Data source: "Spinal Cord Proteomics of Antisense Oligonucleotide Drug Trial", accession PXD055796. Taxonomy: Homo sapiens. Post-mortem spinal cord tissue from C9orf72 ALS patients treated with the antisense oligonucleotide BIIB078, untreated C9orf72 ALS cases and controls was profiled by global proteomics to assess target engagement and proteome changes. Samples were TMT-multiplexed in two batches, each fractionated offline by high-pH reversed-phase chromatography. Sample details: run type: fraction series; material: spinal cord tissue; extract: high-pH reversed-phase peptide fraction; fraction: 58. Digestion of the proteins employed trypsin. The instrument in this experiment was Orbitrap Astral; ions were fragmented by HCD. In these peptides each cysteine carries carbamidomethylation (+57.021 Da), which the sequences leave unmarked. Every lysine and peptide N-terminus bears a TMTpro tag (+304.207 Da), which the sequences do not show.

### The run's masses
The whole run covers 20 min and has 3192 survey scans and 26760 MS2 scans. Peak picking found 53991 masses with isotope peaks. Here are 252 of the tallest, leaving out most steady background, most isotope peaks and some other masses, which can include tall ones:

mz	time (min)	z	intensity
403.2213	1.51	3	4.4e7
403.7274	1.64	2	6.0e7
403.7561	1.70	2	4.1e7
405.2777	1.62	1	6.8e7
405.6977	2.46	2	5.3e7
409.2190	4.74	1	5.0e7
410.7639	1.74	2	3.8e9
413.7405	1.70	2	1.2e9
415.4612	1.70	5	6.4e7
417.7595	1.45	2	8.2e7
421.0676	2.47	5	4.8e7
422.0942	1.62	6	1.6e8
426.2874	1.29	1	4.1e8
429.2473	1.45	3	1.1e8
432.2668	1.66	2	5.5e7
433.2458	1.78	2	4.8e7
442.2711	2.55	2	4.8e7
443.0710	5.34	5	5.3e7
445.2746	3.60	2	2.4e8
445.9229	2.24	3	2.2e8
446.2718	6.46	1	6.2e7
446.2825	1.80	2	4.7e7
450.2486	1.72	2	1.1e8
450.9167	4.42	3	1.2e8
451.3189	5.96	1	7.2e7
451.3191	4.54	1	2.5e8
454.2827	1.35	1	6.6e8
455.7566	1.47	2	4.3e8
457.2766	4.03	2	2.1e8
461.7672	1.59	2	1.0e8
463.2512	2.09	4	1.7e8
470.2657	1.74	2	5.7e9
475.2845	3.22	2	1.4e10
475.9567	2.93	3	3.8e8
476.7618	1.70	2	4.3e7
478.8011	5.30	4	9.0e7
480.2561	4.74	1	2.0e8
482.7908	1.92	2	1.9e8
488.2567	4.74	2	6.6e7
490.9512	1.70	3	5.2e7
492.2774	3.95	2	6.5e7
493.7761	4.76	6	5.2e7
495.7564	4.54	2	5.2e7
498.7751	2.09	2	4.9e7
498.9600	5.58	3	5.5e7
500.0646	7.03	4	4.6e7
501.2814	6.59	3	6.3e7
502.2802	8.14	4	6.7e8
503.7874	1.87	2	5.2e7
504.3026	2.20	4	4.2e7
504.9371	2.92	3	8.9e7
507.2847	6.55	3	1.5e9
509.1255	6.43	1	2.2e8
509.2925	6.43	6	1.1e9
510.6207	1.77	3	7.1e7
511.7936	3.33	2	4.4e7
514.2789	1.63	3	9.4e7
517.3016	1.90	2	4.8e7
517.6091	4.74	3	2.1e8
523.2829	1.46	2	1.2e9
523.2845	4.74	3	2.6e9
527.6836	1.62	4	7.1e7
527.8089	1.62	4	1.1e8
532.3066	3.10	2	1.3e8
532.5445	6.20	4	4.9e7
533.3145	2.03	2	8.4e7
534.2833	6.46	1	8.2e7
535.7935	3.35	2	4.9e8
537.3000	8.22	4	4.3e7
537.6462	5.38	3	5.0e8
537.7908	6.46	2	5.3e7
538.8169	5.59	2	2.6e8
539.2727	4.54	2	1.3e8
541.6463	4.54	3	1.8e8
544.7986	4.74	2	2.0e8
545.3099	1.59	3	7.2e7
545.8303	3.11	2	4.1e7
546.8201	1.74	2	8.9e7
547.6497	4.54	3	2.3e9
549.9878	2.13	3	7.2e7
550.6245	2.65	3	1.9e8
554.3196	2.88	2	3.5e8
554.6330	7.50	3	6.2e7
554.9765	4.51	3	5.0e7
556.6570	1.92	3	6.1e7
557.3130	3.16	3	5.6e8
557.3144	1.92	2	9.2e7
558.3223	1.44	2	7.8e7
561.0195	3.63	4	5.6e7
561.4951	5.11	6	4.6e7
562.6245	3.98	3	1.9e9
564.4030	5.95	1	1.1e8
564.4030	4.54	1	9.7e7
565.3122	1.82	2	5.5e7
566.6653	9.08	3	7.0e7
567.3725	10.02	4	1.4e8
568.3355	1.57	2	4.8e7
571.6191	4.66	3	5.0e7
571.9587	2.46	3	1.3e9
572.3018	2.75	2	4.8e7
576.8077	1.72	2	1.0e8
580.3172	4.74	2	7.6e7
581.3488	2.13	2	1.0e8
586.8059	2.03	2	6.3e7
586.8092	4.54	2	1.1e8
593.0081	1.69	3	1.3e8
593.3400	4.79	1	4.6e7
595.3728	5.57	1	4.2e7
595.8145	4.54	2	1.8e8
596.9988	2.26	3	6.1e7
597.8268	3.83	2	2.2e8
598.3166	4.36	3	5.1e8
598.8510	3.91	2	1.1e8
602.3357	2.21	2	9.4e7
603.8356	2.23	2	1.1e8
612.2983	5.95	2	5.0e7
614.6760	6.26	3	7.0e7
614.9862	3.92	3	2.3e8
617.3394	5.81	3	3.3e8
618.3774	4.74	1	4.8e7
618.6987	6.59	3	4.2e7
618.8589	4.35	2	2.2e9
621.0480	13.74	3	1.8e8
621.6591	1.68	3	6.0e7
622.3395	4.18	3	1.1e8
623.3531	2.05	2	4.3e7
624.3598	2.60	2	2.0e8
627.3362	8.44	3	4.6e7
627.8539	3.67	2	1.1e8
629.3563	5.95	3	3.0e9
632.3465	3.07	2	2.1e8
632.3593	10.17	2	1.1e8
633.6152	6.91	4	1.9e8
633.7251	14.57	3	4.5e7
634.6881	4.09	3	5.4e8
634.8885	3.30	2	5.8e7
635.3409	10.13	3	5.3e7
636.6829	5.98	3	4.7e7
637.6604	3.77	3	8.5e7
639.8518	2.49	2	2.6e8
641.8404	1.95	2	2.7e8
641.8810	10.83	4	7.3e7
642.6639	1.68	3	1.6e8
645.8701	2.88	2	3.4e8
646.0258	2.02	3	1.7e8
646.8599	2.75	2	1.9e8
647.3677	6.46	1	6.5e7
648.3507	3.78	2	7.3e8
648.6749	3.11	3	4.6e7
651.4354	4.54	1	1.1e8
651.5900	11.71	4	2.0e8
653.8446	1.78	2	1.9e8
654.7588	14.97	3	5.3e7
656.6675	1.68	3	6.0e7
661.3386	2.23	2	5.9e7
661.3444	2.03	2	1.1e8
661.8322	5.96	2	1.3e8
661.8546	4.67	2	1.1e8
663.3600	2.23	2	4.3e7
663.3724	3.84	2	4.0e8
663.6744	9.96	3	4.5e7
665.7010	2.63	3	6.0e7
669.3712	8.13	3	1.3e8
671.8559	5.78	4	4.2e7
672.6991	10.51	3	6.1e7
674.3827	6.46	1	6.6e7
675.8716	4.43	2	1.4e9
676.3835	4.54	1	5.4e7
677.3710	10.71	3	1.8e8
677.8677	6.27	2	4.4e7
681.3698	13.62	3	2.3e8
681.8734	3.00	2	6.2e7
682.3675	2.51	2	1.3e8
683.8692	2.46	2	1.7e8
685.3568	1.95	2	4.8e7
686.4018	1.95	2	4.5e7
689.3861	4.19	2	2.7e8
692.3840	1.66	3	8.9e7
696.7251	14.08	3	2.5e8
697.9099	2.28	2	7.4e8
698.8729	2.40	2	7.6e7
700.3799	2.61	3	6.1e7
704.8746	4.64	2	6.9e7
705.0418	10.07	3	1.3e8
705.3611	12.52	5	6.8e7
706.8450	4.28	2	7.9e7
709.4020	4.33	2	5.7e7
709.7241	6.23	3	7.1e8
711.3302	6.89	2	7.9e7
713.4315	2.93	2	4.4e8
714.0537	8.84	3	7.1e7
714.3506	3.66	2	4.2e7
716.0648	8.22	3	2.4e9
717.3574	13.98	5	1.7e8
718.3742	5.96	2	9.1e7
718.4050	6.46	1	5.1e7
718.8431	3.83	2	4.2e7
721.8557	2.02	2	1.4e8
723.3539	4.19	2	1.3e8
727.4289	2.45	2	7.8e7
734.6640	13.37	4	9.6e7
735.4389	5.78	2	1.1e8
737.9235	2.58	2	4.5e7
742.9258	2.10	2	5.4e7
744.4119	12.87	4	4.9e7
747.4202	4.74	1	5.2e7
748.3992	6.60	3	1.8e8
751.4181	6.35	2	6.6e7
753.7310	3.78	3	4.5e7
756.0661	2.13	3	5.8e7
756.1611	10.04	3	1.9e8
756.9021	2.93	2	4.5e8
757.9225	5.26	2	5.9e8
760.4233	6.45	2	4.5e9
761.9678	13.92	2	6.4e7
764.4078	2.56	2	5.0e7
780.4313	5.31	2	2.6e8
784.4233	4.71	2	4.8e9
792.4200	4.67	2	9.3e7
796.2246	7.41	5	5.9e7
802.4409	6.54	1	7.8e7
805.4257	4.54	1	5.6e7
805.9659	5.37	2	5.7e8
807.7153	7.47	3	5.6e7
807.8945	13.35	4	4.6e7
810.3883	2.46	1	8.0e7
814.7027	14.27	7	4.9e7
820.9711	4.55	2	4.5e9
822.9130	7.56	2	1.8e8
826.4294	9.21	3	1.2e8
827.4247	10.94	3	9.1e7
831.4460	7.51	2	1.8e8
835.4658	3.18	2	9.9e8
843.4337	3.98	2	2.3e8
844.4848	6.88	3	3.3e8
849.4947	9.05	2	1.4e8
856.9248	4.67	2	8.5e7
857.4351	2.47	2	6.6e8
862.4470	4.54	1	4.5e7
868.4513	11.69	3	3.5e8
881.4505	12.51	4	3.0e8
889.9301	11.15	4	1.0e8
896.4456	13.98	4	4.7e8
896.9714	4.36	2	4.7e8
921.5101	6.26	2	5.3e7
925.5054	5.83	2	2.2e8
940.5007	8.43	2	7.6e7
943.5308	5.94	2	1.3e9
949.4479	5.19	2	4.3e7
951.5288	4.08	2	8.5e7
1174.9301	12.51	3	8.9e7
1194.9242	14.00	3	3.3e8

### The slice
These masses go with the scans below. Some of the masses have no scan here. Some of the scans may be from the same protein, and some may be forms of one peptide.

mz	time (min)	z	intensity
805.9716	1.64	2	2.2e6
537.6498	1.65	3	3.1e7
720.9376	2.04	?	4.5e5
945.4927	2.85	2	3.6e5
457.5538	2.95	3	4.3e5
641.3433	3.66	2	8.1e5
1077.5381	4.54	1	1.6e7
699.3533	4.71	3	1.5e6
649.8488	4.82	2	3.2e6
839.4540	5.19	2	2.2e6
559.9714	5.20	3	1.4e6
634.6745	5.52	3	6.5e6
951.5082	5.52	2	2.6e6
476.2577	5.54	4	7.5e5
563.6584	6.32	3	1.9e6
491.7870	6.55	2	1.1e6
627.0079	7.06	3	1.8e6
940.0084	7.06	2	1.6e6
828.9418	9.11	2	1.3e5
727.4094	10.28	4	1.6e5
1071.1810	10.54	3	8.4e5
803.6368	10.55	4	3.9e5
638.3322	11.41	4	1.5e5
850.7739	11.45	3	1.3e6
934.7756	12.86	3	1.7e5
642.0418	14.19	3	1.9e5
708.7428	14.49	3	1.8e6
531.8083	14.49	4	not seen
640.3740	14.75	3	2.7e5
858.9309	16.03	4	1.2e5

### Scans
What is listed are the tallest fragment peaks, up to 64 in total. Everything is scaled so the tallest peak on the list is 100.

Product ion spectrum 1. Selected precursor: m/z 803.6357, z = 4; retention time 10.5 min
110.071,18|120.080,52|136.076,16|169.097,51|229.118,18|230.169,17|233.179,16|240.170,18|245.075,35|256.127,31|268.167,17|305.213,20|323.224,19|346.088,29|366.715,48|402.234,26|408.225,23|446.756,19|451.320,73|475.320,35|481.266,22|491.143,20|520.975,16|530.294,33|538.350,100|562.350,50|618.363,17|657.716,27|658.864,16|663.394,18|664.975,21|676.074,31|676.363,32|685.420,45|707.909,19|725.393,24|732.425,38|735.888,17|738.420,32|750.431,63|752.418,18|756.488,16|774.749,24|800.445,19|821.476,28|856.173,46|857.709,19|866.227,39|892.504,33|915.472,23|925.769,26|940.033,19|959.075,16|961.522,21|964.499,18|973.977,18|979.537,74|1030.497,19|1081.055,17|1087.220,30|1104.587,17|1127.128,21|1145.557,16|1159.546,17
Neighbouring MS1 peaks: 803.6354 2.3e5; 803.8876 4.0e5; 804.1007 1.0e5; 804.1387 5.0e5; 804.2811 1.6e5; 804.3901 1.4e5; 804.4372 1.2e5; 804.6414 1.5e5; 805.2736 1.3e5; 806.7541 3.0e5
Interpreted peaks: 451.320 = y1 +K; 538.350 = y2 +S; 685.420 = y3 +F; 800.445 = y4 +D; 915.472 = y5 +D; 1030.497 = y6 +D; 1159.546 = y7 +E; 475.320 = b2 +GI; 562.350 = b3 +S; 663.394 = b4 +T; 750.431 = b5 +S; 821.476 = b6 +A; 892.504 = b7 +A; 979.537 = b8 +S; 732.425 = b5-H2O; 961.522 = b8-H2O; 256.127 = ASP internal; 268.167 = PAV internal; 346.088 = DDD internal; 491.143 = DMDE internal; 120.080 = F immonium; 305.213 = intact tag
ID: GISTSAASPAVGTVGMDMDEDDDFSK
Match confidence: confident
From: Apolipoprotein B-100 (APOB, P04114)

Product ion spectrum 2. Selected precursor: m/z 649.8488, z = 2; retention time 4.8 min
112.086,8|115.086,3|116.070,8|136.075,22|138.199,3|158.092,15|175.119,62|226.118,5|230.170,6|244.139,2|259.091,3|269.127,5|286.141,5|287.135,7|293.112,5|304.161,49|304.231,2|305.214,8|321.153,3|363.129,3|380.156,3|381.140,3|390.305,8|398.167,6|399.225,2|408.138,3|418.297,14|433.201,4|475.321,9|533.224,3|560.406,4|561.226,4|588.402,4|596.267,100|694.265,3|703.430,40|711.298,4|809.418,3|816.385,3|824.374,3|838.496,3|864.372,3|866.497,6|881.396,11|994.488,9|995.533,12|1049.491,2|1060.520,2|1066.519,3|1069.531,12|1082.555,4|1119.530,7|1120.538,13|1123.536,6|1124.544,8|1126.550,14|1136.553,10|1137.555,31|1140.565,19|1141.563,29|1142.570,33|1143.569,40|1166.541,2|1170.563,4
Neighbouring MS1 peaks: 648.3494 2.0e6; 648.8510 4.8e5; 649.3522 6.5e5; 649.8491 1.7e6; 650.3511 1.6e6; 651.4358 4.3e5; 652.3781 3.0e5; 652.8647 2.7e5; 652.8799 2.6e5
Interpreted peaks: 175.119 = y1 +R; 304.161 = y2 +E; 433.201 = y3 +E; 596.267 = y4 +Y; 711.298 = y5 +D; 824.374 = y6 +L; 881.396 = y7 +G; 418.297 = b1 +L; 475.321 = b2 +G; 588.402 = b3 +L; 703.430 = b4 +D; 866.497 = b5 +Y; 995.533 = b6 +E; 158.092 = y1-NH3; 287.135 = y2-NH3; 694.265 = y5-NH3; 864.372 = y7-NH3; 390.305 = a1; 560.406 = a3; 838.496 = a5; 259.091 = EE internal; 286.141 = GLD internal; 293.112 = YE internal; 408.138 = DYE internal; 112.086 = R-NH3 immonium; 136.075 = Y immonium; 305.214 = intact tag
ID: LGLDYEER
Match confidence: confident
From: Prohibitin-2 (PHB2, Q99623)

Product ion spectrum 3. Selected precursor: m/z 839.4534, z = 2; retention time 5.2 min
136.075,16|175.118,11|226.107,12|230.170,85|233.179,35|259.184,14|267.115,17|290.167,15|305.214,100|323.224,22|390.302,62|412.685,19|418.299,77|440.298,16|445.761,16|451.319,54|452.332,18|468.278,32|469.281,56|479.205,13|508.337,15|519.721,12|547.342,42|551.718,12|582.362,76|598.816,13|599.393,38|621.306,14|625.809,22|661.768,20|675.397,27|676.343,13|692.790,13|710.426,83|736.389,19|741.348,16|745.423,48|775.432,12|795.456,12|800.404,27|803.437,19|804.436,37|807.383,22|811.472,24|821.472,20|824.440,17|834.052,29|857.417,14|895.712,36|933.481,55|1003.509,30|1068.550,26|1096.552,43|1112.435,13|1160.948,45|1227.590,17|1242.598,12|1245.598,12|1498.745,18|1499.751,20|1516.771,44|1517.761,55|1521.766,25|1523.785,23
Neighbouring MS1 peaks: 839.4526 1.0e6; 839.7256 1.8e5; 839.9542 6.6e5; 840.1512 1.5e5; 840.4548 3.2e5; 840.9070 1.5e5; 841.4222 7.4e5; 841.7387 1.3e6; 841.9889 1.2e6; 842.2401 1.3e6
Interpreted peaks: 451.319 = y1 +K; 582.362 = y2 +M; 745.423 = y3 +Y; 1003.509 = y5 +EE; 418.299 = b1 +L; 547.342 = b2 +E; 675.397 = b3 +Q; 804.436 = b4 +E; 933.481 = b5 +E; 1096.552 = b6 +Y; 1227.590 = b7 +M; 1242.598 = y7-H2O; 390.302 = a1; 1068.550 = a6; 136.075 = Y immonium; 305.214 = intact tag
ID: LEQEEYMK
Match confidence: confident
From: Unconventional myosin-Va (MYO5A, Q9Y4I1) (or a close relative)

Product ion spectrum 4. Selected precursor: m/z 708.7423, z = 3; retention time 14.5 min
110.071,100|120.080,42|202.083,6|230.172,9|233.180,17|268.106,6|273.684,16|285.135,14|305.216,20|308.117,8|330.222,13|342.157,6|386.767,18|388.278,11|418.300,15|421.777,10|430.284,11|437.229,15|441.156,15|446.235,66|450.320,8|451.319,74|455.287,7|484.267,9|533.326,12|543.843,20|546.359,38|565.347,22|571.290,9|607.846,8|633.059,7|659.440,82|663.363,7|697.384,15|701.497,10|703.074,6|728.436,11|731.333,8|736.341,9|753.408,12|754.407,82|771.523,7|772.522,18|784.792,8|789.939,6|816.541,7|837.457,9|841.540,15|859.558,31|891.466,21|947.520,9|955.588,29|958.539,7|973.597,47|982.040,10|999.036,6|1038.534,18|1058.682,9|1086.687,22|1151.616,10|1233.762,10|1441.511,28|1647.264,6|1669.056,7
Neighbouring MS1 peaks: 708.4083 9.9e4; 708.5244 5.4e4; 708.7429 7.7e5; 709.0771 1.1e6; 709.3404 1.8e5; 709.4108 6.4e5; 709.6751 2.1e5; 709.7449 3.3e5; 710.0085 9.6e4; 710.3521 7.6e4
Interpreted peaks: 451.319 = y1 +K; 697.384 = y3 +MD; 754.407 = y4 +G; 891.466 = y5 +H; 446.235 = y5^2; 1038.534 = y6 +F; 1151.616 = y7 +L; 789.939 = y11^2; 418.300 = b1 +L; 546.359 = b2 +Q; 659.440 = b3 +L; 772.522 = b4 +L; 859.558 = b5 +S; 973.597 = b6 +N; 1086.687 = b7 +L; 1233.762 = b8 +F; 837.457 = b12^2; 437.229 = y5-H2O^2; 841.540 = b5-H2O; 955.588 = b6-H2O; 1058.682 = a7; 703.074 = precursor-NH3^3; 202.083 = SN internal; 285.135 = FH internal; 342.157 = FHG internal; 441.156 = HGMD internal; 110.071 = H immonium; 120.080 = F immonium; 305.216 = intact tag
ID: LQLLSNLFHGMDK
Match confidence: confident
From: Eukaryotic translation initiation factor 3 subunit M (EIF3M, Q7L2H7)

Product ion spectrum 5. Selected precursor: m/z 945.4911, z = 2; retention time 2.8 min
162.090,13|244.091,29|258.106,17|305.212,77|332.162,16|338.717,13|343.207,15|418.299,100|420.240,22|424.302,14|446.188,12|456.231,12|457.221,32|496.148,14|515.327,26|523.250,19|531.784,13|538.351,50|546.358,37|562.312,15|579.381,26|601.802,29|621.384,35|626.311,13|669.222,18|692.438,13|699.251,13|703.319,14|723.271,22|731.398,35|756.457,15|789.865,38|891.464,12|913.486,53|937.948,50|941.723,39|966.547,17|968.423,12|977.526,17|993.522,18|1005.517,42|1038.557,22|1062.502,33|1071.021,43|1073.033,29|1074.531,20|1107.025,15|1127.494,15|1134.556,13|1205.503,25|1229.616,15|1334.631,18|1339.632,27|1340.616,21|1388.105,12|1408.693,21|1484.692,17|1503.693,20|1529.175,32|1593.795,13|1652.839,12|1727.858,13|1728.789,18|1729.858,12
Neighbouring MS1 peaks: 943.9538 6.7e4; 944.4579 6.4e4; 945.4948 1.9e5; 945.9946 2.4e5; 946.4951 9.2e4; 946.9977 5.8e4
Interpreted peaks: 538.351 = y2 +SK; 1229.616 = y8; 418.299 = b1 +L; 546.358 = b2 +Q; 891.464 = b5 +DTE; 1005.517 = b6 +N; 1134.556 = b7 +E; 621.384 = y3-CH4SO; 1408.693 = y10-CH4SO; 1334.631 = b9-H2O; 977.526 = a6; 305.212 = intact tag
ID: LQDTENEAM(+15.99)SK
Match confidence: confident
From: Formin-like protein 2 (FMNL2, Q96PY5)

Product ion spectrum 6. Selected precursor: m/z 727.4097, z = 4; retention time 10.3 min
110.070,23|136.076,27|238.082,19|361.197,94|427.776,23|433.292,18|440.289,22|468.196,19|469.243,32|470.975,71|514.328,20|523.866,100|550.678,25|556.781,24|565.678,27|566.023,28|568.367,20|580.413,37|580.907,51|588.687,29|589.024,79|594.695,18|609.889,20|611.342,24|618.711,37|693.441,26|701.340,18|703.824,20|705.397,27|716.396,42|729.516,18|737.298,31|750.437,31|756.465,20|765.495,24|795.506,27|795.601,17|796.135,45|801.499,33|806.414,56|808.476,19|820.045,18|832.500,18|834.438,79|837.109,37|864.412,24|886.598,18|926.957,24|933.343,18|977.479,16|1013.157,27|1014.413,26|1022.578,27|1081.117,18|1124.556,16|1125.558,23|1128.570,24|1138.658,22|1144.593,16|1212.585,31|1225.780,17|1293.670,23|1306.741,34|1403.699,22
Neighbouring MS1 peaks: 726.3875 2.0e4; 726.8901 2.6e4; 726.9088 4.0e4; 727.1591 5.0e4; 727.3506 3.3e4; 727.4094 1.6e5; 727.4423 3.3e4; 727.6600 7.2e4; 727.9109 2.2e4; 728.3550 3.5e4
Interpreted peaks: 361.197 = y2 +WR; 701.340 = y5 +QPD; 864.412 = y6 +Y; 977.479 = y7 +L; 1124.556 = y8 +F; 523.866 = b4^2; 580.413 = b5^2 +L; 470.975 = b7^3 +HN; 565.678 = b9^3 +FH; 594.695 = b10^3 +S; 110.070 = H immonium; 136.076 = Y immonium; 1125.558 = y8 isotope
ID: KVPLLHNFHSFLYQPDWR at M+1
Match confidence: confident
From: Squalene synthase (FDFT1, P37268)

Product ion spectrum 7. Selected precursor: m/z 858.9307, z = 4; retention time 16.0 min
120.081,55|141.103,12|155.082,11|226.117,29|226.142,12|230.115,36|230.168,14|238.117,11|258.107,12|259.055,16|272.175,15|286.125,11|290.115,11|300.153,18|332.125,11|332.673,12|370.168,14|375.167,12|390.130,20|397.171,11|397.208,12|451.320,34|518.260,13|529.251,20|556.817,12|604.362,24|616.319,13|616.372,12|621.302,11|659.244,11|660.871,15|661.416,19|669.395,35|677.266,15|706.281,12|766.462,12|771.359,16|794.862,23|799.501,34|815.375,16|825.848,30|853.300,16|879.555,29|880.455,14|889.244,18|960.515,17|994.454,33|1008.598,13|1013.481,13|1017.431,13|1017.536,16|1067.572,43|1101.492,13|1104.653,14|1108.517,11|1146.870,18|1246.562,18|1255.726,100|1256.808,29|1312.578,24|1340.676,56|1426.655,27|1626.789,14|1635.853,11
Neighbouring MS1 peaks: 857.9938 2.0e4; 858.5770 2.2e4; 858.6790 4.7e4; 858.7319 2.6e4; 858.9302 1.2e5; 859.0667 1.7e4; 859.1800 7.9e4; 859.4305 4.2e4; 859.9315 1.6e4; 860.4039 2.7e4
Interpreted peaks: 451.320 = y1 +K; 766.462 = y4 +SEV; 879.555 = y5 +L; 1008.598 = y6 +E; 604.362 = b3 +ELG; 994.454 = b6 +DDC; 661.416 = y3-H2O; 120.081 = F immonium
ID: ELGDDCN(+0.98)FGPALGEVGEAMRELSEVK at M+1
Match confidence: doubtful
Also possible: ELGDDCNFGPALGEVGEAMRELSEVK at M+2 (doubtful)
Either deamidation, or the instrument picked a heavier isotope.
From: Endophilin-A1 (SH3GL2, Q99962), if the peptide is right

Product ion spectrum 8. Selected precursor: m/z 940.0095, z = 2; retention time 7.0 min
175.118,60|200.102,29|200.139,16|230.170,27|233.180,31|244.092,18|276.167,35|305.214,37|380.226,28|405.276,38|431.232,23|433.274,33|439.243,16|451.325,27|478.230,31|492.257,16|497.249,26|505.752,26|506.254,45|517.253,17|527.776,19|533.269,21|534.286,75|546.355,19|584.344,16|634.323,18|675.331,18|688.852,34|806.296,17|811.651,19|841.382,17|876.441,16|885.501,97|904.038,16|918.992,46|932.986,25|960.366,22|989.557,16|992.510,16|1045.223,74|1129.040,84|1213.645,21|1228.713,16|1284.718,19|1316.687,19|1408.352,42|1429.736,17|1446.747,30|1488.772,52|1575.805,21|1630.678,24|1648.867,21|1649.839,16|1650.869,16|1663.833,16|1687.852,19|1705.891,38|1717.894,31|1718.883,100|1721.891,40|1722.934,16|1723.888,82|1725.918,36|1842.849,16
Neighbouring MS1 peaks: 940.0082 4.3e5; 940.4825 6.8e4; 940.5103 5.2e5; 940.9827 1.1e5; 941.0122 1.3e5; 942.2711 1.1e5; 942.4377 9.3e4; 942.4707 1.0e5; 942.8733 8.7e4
Interpreted peaks: 175.118 = y1 +R; 276.167 = y2 +T; 533.269 = y4 +QE; 634.323 = y5 +T; 1446.747 = y12; 433.274 = b1 +Q; 546.355 = b2 +L; 1429.736 = y12-NH3; 1687.852 = b12-NH3; 405.276 = a1; 305.214 = intact tag
ID: QLELENLTTQETR
Match confidence: fairly confident
From: Tyrosine-protein phosphatase non-receptor type 1 (PTPN1, P18031)

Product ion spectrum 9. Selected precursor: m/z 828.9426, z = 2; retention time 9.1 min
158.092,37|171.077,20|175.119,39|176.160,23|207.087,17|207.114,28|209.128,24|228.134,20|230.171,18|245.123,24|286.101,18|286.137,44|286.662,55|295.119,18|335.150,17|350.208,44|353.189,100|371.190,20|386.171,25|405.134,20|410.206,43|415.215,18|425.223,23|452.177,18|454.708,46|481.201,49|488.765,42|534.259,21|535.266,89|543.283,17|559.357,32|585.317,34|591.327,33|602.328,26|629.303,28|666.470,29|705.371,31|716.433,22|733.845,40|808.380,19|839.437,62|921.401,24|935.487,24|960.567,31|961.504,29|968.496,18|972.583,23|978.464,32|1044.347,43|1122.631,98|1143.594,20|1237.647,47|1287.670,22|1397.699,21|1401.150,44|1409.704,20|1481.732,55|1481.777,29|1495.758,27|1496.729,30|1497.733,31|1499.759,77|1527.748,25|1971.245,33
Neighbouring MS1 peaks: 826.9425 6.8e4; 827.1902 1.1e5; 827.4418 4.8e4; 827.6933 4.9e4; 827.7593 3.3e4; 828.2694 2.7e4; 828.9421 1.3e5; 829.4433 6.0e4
Interpreted peaks: 175.119 = y1 +R; 839.437 = y7; 1122.631 = y10 +VAI; 1237.647 = y11 +D; 535.266 = b2 +DD; 705.371 = b4 +VA; 158.092 = y1-NH3; 245.123 = y2-NH3; 591.327 = y5-H2O; 935.487 = y8-NH3
ID: DDVAITELSFSR
Match confidence: leaning
From: Prohibitin-2 (PHB2, Q99623), if the peptide is right

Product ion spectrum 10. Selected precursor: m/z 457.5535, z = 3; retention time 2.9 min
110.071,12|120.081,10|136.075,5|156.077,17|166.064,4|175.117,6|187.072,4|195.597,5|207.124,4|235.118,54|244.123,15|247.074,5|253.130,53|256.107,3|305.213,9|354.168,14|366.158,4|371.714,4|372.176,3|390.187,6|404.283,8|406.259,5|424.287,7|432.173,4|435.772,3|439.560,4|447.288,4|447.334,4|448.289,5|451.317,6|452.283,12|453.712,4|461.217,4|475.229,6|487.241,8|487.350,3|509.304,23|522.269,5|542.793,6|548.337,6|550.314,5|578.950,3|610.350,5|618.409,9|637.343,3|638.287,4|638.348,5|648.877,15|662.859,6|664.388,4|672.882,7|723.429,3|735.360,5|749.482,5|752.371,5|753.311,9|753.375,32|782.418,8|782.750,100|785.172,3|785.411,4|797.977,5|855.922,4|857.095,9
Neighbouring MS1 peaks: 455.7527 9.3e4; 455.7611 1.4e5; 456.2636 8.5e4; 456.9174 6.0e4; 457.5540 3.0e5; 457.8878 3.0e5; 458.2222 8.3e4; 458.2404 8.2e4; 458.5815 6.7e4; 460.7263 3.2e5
Interpreted peaks: 156.077 = y1 +H; 253.130 = y2 +P; 390.187 = y3 +H; 195.597 = y3^2; 487.241 = y4 +P; 244.123 = y4^2; 452.283 = b1 +F; 509.304 = b2 +G; 638.348 = b3 +E; 753.375 = b4 +D; 235.118 = y2-H2O; 372.176 = y3-H2O; 735.360 = b4-H2O; 424.287 = a1; 610.350 = a3; 366.158 = MPH internal; 110.071 = H immonium; 120.081 = F immonium; 305.213 = intact tag
ID: FGEDMPHPH
Match confidence: confident
From: Protein deacetylase HDAC6 (HDAC6, Q9UBN7)

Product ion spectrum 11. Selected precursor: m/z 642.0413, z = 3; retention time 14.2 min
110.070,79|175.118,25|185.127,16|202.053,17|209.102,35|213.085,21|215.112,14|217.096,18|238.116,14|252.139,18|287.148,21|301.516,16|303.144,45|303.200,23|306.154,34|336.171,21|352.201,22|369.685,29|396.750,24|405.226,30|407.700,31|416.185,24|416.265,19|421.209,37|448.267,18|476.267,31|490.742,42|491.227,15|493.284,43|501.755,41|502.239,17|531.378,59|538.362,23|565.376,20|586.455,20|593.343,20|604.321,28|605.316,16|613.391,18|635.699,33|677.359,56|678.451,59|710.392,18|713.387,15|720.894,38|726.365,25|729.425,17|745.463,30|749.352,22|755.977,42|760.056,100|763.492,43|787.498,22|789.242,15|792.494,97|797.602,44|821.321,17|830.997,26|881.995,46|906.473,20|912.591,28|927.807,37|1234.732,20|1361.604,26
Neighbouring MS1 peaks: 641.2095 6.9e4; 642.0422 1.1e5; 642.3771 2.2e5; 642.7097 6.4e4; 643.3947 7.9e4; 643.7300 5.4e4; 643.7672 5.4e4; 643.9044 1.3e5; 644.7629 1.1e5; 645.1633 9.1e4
Interpreted peaks: 303.144 = y2 +HF; 502.239 = y4 +AQ; 369.685 = y6^2 +HV; 906.473 = y8 +PA; 531.378 = b2 +IL; 678.451 = b3 +F; 792.494 = b4 +N; 501.755 = y9-NH3^2; 306.154 = PAH internal; 405.226 = PAHV internal; 604.321 = PAHVAQ internal; 110.070 = H immonium
ID: ILFNLLPAHVAQHF
Match confidence: confident
From: Adenylate cyclase type 1 (ADCY1, Q08828)

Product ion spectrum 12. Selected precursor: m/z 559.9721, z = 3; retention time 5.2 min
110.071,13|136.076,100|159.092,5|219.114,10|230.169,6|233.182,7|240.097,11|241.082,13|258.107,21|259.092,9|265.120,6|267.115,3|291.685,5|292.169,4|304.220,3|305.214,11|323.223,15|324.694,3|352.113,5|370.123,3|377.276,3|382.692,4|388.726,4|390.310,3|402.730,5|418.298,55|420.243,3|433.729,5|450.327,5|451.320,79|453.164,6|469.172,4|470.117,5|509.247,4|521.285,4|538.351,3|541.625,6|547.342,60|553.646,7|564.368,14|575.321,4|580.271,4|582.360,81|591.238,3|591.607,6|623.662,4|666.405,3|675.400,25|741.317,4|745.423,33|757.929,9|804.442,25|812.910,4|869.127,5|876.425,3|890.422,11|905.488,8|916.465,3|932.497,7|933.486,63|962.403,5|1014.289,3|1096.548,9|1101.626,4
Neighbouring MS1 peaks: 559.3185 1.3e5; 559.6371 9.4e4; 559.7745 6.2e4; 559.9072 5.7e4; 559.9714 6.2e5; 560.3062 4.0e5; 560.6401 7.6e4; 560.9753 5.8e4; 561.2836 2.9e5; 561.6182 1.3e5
The same neutral mass as scan 3, in a different charge state and at about the same time. The peaks in common include scan 3's b2, b3, b4, b5, b6, y1, y2 and y3.
Interpreted peaks: 451.320 = y1 +K; 582.360 = y2 +M; 291.685 = y2^2; 745.423 = y3 +Y; 418.298 = b1 +L; 547.342 = b2 +E; 675.400 = b3 +Q; 804.442 = b4 +E; 933.486 = b5 +E; 1096.548 = b6 +Y; 916.465 = b5-NH3; 905.488 = a5; 240.097 = EQ-H2O internal; 241.082 = EE-H2O internal; 258.107 = EQ internal; 259.092 = EE internal; 136.076 = Y immonium; 305.214 = intact tag
ID: LEQEEYMK
Match confidence: confident
From: Unconventional myosin-Va (MYO5A, Q9Y4I1) (or a close relative)

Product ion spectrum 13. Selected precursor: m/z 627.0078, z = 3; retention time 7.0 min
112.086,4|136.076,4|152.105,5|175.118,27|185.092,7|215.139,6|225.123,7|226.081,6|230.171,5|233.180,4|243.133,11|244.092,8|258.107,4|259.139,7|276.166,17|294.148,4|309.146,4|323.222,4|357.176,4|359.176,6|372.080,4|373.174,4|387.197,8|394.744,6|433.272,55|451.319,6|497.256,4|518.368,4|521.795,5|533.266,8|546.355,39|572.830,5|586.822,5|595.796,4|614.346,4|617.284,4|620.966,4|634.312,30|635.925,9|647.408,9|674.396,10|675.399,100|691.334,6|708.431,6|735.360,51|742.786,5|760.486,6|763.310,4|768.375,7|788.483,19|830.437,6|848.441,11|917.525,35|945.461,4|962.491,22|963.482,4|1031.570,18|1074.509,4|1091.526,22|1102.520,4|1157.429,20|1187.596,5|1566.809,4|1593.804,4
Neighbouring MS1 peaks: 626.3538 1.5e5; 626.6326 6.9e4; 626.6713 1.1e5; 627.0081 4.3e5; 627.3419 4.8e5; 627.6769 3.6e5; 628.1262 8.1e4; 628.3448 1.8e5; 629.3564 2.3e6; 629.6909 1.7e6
Same neutral mass as scan 8, at another charge and at about the same time. Recurring here: scan 8's b1, b2, y1, y2, y4 and y5.
Interpreted peaks: 175.118 = y1 +R; 276.166 = y2 +T; 533.266 = y4 +QE; 634.312 = y5 +T; 735.360 = y6 +T; 848.441 = y7 +L; 962.491 = y8 +N; 1091.526 = y9 +E; 433.272 = b1 +Q; 546.355 = b2 +L; 675.399 = b3 +E; 788.483 = b4 +L; 917.525 = b5 +E; 1031.570 = b6 +N; 259.139 = y2-NH3; 387.197 = y3-H2O; 617.284 = y5-NH3; 309.146 = y5-NH3^2; 359.176 = y6-H2O^2; 830.437 = y7-H2O; 945.461 = y8-NH3; 1074.509 = y9-NH3; 1187.596 = y10-NH3; 518.368 = a2; 647.408 = a3; 760.486 = a4; 215.139 = LT internal; 225.123 = LE-H2O internal; 226.081 = EN-H2O internal; 243.133 = LE internal; 244.092 = EN internal; 258.107 = QE internal; 357.176 = LEN internal; 112.086 = R-NH3 immonium
ID: QLELENLTTQETR
Match confidence: confident
From: Tyrosine-protein phosphatase non-receptor type 1 (PTPN1, P18031)

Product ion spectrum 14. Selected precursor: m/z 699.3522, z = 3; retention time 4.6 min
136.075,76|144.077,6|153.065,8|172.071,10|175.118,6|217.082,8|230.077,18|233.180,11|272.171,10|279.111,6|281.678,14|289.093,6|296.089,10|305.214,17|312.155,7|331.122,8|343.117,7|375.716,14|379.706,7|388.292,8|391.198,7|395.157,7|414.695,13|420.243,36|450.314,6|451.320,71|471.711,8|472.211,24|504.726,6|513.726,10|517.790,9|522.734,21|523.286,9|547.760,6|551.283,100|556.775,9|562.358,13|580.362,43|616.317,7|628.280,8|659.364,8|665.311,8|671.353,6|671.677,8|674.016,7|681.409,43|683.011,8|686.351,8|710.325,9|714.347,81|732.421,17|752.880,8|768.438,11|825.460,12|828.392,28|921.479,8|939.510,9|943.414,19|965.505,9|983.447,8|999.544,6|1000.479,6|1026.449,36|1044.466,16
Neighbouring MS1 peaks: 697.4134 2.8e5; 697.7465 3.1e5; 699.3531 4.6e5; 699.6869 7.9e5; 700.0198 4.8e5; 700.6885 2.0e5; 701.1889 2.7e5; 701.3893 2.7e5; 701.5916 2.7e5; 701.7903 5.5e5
Interpreted peaks: 451.320 = y1 +K; 580.362 = y2 +E; 681.409 = y3 +T; 768.438 = y4 +S; 825.460 = y5 +G; 939.510 = y6 +N; 420.243 = b1 +D; 551.283 = b2 +M; 714.347 = b3 +Y; 828.392 = b4 +N; 943.414 = b5 +D; 1044.466 = b6 +T; 562.358 = y2-H2O; 281.678 = y2-H2O^2; 375.716 = y4-H2O^2; 517.790 = y7-H2O^2; 1026.449 = b6-H2O; 523.286 = a2; 686.351 = a3; 144.077 = NG-CO internal; 172.071 = NG internal; 217.082 = DT internal; 230.077 = ND internal; 136.075 = Y immonium; 305.214 = intact tag
ID: DMYNDTLNGSTEK
Match confidence: confident
From: KH domain-containing RNA-binding protein QKI (QKI, Q96PU8)

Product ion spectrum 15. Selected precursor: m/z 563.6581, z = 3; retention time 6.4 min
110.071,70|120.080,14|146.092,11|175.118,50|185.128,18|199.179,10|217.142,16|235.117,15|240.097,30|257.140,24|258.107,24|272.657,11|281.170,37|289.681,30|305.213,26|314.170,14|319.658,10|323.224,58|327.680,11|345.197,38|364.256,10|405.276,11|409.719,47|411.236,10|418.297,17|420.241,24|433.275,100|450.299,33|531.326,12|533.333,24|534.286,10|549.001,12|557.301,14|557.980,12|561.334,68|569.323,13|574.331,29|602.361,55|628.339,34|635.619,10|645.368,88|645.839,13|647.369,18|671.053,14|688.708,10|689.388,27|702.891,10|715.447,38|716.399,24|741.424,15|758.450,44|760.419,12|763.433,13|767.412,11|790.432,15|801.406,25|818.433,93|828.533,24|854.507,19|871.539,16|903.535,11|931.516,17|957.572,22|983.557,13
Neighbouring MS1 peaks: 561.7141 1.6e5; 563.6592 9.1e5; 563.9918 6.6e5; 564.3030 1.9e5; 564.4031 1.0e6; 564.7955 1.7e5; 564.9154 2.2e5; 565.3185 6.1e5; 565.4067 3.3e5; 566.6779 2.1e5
Interpreted peaks: 175.118 = y1 +R; 574.331 = y4 +ELR(+0.98); 645.368 = y5 +A; 758.450 = y6 +I; 871.539 = y7 +L; 433.275 = b1 +Q; 561.334 = b2 +Q; 689.388 = b3 +Q; 818.433 = b4 +E; 931.516 = b5 +L; 557.301 = y4-NH3; 628.339 = y5-NH3; 741.424 = y6-NH3; 854.507 = y7-NH3; 983.557 = y8-NH3; 801.406 = b4-NH3; 405.276 = a1; 533.333 = a2; 790.432 = a4; 557.980 = precursor-NH3^3; 185.128 = IA internal; 240.097 = QE-H2O internal; 258.107 = QE internal; 314.170 = IAE internal; 305.213 = intact tag
ID: QQQELIAELR(+0.98)R
Match confidence: leaning
From: Formin-like protein 2 (FMNL2, Q96PY5) (or a close relative), if the peptide is right

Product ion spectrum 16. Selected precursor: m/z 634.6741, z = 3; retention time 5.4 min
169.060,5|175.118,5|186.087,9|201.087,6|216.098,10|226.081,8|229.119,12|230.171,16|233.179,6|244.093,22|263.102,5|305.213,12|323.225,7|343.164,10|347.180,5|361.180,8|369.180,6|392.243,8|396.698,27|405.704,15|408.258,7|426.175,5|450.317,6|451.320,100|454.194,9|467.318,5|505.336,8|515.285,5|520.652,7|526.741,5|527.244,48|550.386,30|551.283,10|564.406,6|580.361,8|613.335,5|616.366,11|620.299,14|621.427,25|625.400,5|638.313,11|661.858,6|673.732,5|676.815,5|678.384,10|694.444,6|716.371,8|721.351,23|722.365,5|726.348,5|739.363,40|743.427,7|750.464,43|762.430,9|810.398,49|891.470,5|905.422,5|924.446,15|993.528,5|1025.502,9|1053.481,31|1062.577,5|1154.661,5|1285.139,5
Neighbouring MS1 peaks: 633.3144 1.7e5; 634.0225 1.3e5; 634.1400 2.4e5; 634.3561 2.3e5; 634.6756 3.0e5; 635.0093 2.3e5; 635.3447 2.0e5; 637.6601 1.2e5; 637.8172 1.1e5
Interpreted peaks: 451.320 = y1 +K; 550.386 = y2 +V; 621.427 = y3 +A; 750.464 = y4 +E; 551.283 = b2 +MD; 638.313 = b3 +S; 739.363 = b4 +T; 810.398 = b5 +A; 924.446 = b6 +N; 1053.481 = b7 +E; 620.299 = b3-H2O; 721.351 = b4-H2O; 408.258 = a1; 186.087 = AN internal; 201.087 = EA internal; 216.098 = NE-CO internal; 226.081 = NE-H2O internal; 229.119 = EV internal; 244.093 = NE internal; 305.213 = intact tag
ID: MDSTANEVEAVK
Match confidence: confident
From: Protein disulfide-isomerase (P4HB, P07237)

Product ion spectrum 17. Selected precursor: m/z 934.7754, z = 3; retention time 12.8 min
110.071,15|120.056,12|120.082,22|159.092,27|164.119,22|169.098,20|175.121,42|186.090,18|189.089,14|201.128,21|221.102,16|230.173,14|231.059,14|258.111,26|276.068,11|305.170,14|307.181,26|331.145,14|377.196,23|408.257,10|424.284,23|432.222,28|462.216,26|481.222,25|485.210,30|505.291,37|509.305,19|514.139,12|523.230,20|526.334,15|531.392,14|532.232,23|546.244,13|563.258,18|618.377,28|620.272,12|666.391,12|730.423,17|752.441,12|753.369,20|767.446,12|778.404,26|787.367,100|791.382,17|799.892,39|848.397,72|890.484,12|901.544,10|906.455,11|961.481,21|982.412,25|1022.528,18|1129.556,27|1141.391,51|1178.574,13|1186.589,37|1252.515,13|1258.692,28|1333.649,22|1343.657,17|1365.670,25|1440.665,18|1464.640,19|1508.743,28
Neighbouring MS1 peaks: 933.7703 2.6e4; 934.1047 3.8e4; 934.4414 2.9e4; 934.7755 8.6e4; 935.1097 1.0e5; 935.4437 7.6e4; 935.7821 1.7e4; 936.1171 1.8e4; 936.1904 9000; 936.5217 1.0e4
Interpreted peaks: 175.121 = y1 +R; 377.196 = y3 +AM; 563.258 = y5 +GE; 791.382 = y7 +EV; 848.397 = y8 +G; 961.481 = y9 +L; 1129.556 = y11 +PA; 1186.589 = y12 +G; 1333.649 = y13 +F; 509.305 = b2 +FG; 546.244 = y5-NH3; 424.284 = a1; 258.111 = GEA internal; 120.082 = F immonium
ID: FGRELGDDCN(+0.98)FGPALGEVGEAMR
Match confidence: fairly confident
From: Endophilin-A1 (SH3GL2, Q99962)

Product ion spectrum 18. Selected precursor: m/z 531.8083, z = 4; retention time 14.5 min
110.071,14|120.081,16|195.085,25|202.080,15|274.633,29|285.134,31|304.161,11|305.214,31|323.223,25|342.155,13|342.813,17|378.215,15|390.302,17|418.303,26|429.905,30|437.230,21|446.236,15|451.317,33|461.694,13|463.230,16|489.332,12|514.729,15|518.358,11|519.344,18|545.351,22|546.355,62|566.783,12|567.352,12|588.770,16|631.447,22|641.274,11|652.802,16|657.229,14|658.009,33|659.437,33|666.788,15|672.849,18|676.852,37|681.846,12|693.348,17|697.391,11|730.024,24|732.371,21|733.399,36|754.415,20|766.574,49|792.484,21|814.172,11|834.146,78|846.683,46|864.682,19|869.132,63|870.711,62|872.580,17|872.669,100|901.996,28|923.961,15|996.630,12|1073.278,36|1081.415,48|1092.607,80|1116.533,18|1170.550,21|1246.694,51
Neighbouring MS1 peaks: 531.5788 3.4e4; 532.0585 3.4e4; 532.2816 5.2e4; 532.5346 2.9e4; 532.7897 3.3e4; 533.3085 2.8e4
Same neutral mass as scan 4, in a different charge state and at about the same time. Recurring here: scan 4's b1, b2, b3, y1, y3, y4 and y5^2.
Interpreted peaks: 451.317 = y1 +K; 697.391 = y3 +MD; 754.415 = y4 +G; 446.236 = y5^2 +H; 676.852 = y9^2; 733.399 = y10^2 +L; 418.303 = b1 +L; 546.355 = b2 +Q; 659.437 = b3 +L; 437.230 = y5-H2O^2; 390.302 = a1; 518.358 = a2; 631.447 = a3; 342.155 = FHG internal; 110.071 = H immonium; 120.081 = F immonium; 305.214 = intact tag
ID: LQLLSNLFHGMDK
Match confidence: confident
From: Eukaryotic translation initiation factor 3 subunit M (EIF3M, Q7L2H7)

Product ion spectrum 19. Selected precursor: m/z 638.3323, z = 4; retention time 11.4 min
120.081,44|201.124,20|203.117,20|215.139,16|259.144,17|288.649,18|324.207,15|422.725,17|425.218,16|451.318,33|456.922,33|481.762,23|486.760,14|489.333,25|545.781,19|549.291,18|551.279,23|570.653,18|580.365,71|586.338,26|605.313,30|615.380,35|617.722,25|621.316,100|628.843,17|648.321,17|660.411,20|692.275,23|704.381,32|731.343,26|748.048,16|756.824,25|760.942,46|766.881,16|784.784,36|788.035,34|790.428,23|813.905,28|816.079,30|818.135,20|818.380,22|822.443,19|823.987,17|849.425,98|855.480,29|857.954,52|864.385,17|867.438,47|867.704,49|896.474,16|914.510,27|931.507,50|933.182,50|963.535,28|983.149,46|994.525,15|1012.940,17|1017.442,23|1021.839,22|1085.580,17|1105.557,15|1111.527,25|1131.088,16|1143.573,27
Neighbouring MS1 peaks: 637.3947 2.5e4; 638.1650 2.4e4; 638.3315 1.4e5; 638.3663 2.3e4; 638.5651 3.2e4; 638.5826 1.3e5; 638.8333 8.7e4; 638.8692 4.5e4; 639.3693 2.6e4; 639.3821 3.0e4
Interpreted peaks: 451.318 = y1 +K; 580.365 = y2 +E; 855.480 = y5 +SST; 621.316 = b3 +SND; 849.425 = b5 +ID; 120.081 = F immonium
ID: SNDIDLEGFDSVVSSTEK
Match confidence: fairly confident
From: SH3 domain-containing kinase-binding protein 1 (SH3KBP1, Q96B97)

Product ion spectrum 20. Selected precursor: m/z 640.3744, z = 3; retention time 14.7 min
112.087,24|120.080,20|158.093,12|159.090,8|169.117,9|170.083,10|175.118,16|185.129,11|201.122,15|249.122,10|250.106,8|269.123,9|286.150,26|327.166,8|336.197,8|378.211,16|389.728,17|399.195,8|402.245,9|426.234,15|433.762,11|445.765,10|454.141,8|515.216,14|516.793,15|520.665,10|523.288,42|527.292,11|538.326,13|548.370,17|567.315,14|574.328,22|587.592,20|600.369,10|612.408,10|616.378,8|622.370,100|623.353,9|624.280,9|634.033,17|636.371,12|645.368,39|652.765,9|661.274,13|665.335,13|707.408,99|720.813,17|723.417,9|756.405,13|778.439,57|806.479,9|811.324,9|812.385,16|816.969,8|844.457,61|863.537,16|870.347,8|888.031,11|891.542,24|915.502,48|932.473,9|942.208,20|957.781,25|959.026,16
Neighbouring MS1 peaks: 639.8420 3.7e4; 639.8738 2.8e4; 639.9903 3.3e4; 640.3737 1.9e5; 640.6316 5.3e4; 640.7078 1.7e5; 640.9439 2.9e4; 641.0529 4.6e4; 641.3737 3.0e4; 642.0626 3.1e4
Interpreted peaks: 175.118 = y1 +R; 402.245 = y3 +LN; 574.328 = y5 +TA; 645.368 = y6 +A; 844.457 = y8 +AQ; 915.502 = y9 +A; 523.288 = b2 +SM; 636.371 = b3 +L; 707.408 = b4 +A; 778.439 = b5 +A; 891.542 = b6 +L; 158.093 = y1-NH3; 756.405 = y7-NH3; 378.211 = y7-H2O^2; 863.537 = a6; 112.087 = R-NH3 immonium
ID: SMLAALIAAQATALNR
Match confidence: confident
From: Ribonucleoprotein PTB-binding 1 (RAVER1, Q8IY67)

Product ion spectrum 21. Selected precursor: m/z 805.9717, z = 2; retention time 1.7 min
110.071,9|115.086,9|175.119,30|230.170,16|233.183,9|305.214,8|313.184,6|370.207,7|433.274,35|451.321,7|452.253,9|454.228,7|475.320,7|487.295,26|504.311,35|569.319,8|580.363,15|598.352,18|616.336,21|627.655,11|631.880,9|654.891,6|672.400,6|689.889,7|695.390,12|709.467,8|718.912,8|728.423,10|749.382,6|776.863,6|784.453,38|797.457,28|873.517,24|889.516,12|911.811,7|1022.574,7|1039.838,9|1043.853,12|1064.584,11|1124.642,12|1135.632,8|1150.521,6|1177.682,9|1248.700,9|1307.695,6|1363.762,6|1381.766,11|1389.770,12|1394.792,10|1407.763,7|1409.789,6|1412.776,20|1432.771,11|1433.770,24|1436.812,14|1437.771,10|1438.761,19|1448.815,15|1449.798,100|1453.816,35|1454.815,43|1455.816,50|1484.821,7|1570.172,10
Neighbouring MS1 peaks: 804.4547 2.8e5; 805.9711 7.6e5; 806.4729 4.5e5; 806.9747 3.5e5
Interpreted peaks: 175.119 = y1 +R; 487.295 = y4 +AIQ; 616.336 = y5 +E; 1177.682 = y7 +KE; 1124.642 = b4; 598.352 = b5^2 +A; 654.891 = b6^2 +I; 1436.812 = b7 +Q; 718.912 = b7^2; 797.457 = precursor-NH3^2; 305.214 = intact tag
ID: EKEEAIQR
Match confidence: confident
From: Formin-like protein 2 (FMNL2, Q96PY5)

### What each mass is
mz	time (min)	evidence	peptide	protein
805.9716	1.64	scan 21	EKEEAIQR	FMNL2
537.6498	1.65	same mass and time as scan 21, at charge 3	EKEEAIQR	FMNL2
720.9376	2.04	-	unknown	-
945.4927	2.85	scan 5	LQDTENEAM(+15.99)SK	FMNL2
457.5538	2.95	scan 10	FGEDMPHPH	HDAC6
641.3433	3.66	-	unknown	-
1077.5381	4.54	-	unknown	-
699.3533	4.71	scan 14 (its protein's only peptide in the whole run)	DMYNDTLNGSTEK	QKI (rests on one peptide)
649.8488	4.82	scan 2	LGLDYEER	PHB2
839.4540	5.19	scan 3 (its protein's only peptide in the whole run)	LEQEEYMK	MYO5A (or a close relative) (rests on one peptide)
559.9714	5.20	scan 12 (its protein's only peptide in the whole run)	LEQEEYMK	MYO5A (or a close relative) (rests on one peptide)
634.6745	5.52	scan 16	MDSTANEVEAVK	P4HB
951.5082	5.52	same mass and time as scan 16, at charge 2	MDSTANEVEAVK	P4HB
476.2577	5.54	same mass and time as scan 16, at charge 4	MDSTANEVEAVK	P4HB
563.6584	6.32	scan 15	QQQELIAELR(+0.98)R (uncertain)	FMNL2 (or a close relative), if the peptide is right
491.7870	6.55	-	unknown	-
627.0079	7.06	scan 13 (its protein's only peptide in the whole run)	QLELENLTTQETR	PTPN1 (rests on one peptide)
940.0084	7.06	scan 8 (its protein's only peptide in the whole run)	QLELENLTTQETR	PTPN1 (rests on one peptide)
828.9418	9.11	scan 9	DDVAITELSFSR (uncertain)	PHB2, if the peptide is right
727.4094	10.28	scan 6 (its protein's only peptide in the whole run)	KVPLLHNFHSFLYQPDWR at M+1	FDFT1 (rests on one peptide)
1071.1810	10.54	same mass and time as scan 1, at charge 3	GISTSAASPAVGTVGMDMDEDDDFSK	APOB
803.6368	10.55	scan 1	GISTSAASPAVGTVGMDMDEDDDFSK	APOB
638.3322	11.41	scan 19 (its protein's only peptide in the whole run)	SNDIDLEGFDSVVSSTEK	SH3KBP1 (rests on one peptide)
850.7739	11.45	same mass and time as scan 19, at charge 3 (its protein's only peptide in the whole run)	SNDIDLEGFDSVVSSTEK	SH3KBP1 (rests on one peptide)
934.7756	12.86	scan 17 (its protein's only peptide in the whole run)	FGRELGDDCN(+0.98)FGPALGEVGEAMR	SH3GL2 (rests on one peptide)
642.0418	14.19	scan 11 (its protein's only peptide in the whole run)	ILFNLLPAHVAQHF	ADCY1 (rests on one peptide)
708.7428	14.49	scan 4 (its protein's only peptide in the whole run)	LQLLSNLFHGMDK	EIF3M (rests on one peptide)
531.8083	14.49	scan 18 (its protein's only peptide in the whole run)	LQLLSNLFHGMDK	EIF3M (rests on one peptide)
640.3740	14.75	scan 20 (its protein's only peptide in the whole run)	SMLAALIAAQATALNR	RAVER1 (rests on one peptide)
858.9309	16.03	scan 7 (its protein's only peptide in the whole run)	ELGDDCN(+0.98)FGPALGEVGEAMRELSEVK at M+1 (only a guess)	SH3GL2, if the peptide is right (rests on one peptide)

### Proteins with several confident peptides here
- Scans 5 and 21: 2 peptides of Formin-like protein 2 (FMNL2, Q96PY5). These scans cover residues 409-419 and 457-464 of its 1086 residues. Scan 15 may belong here too.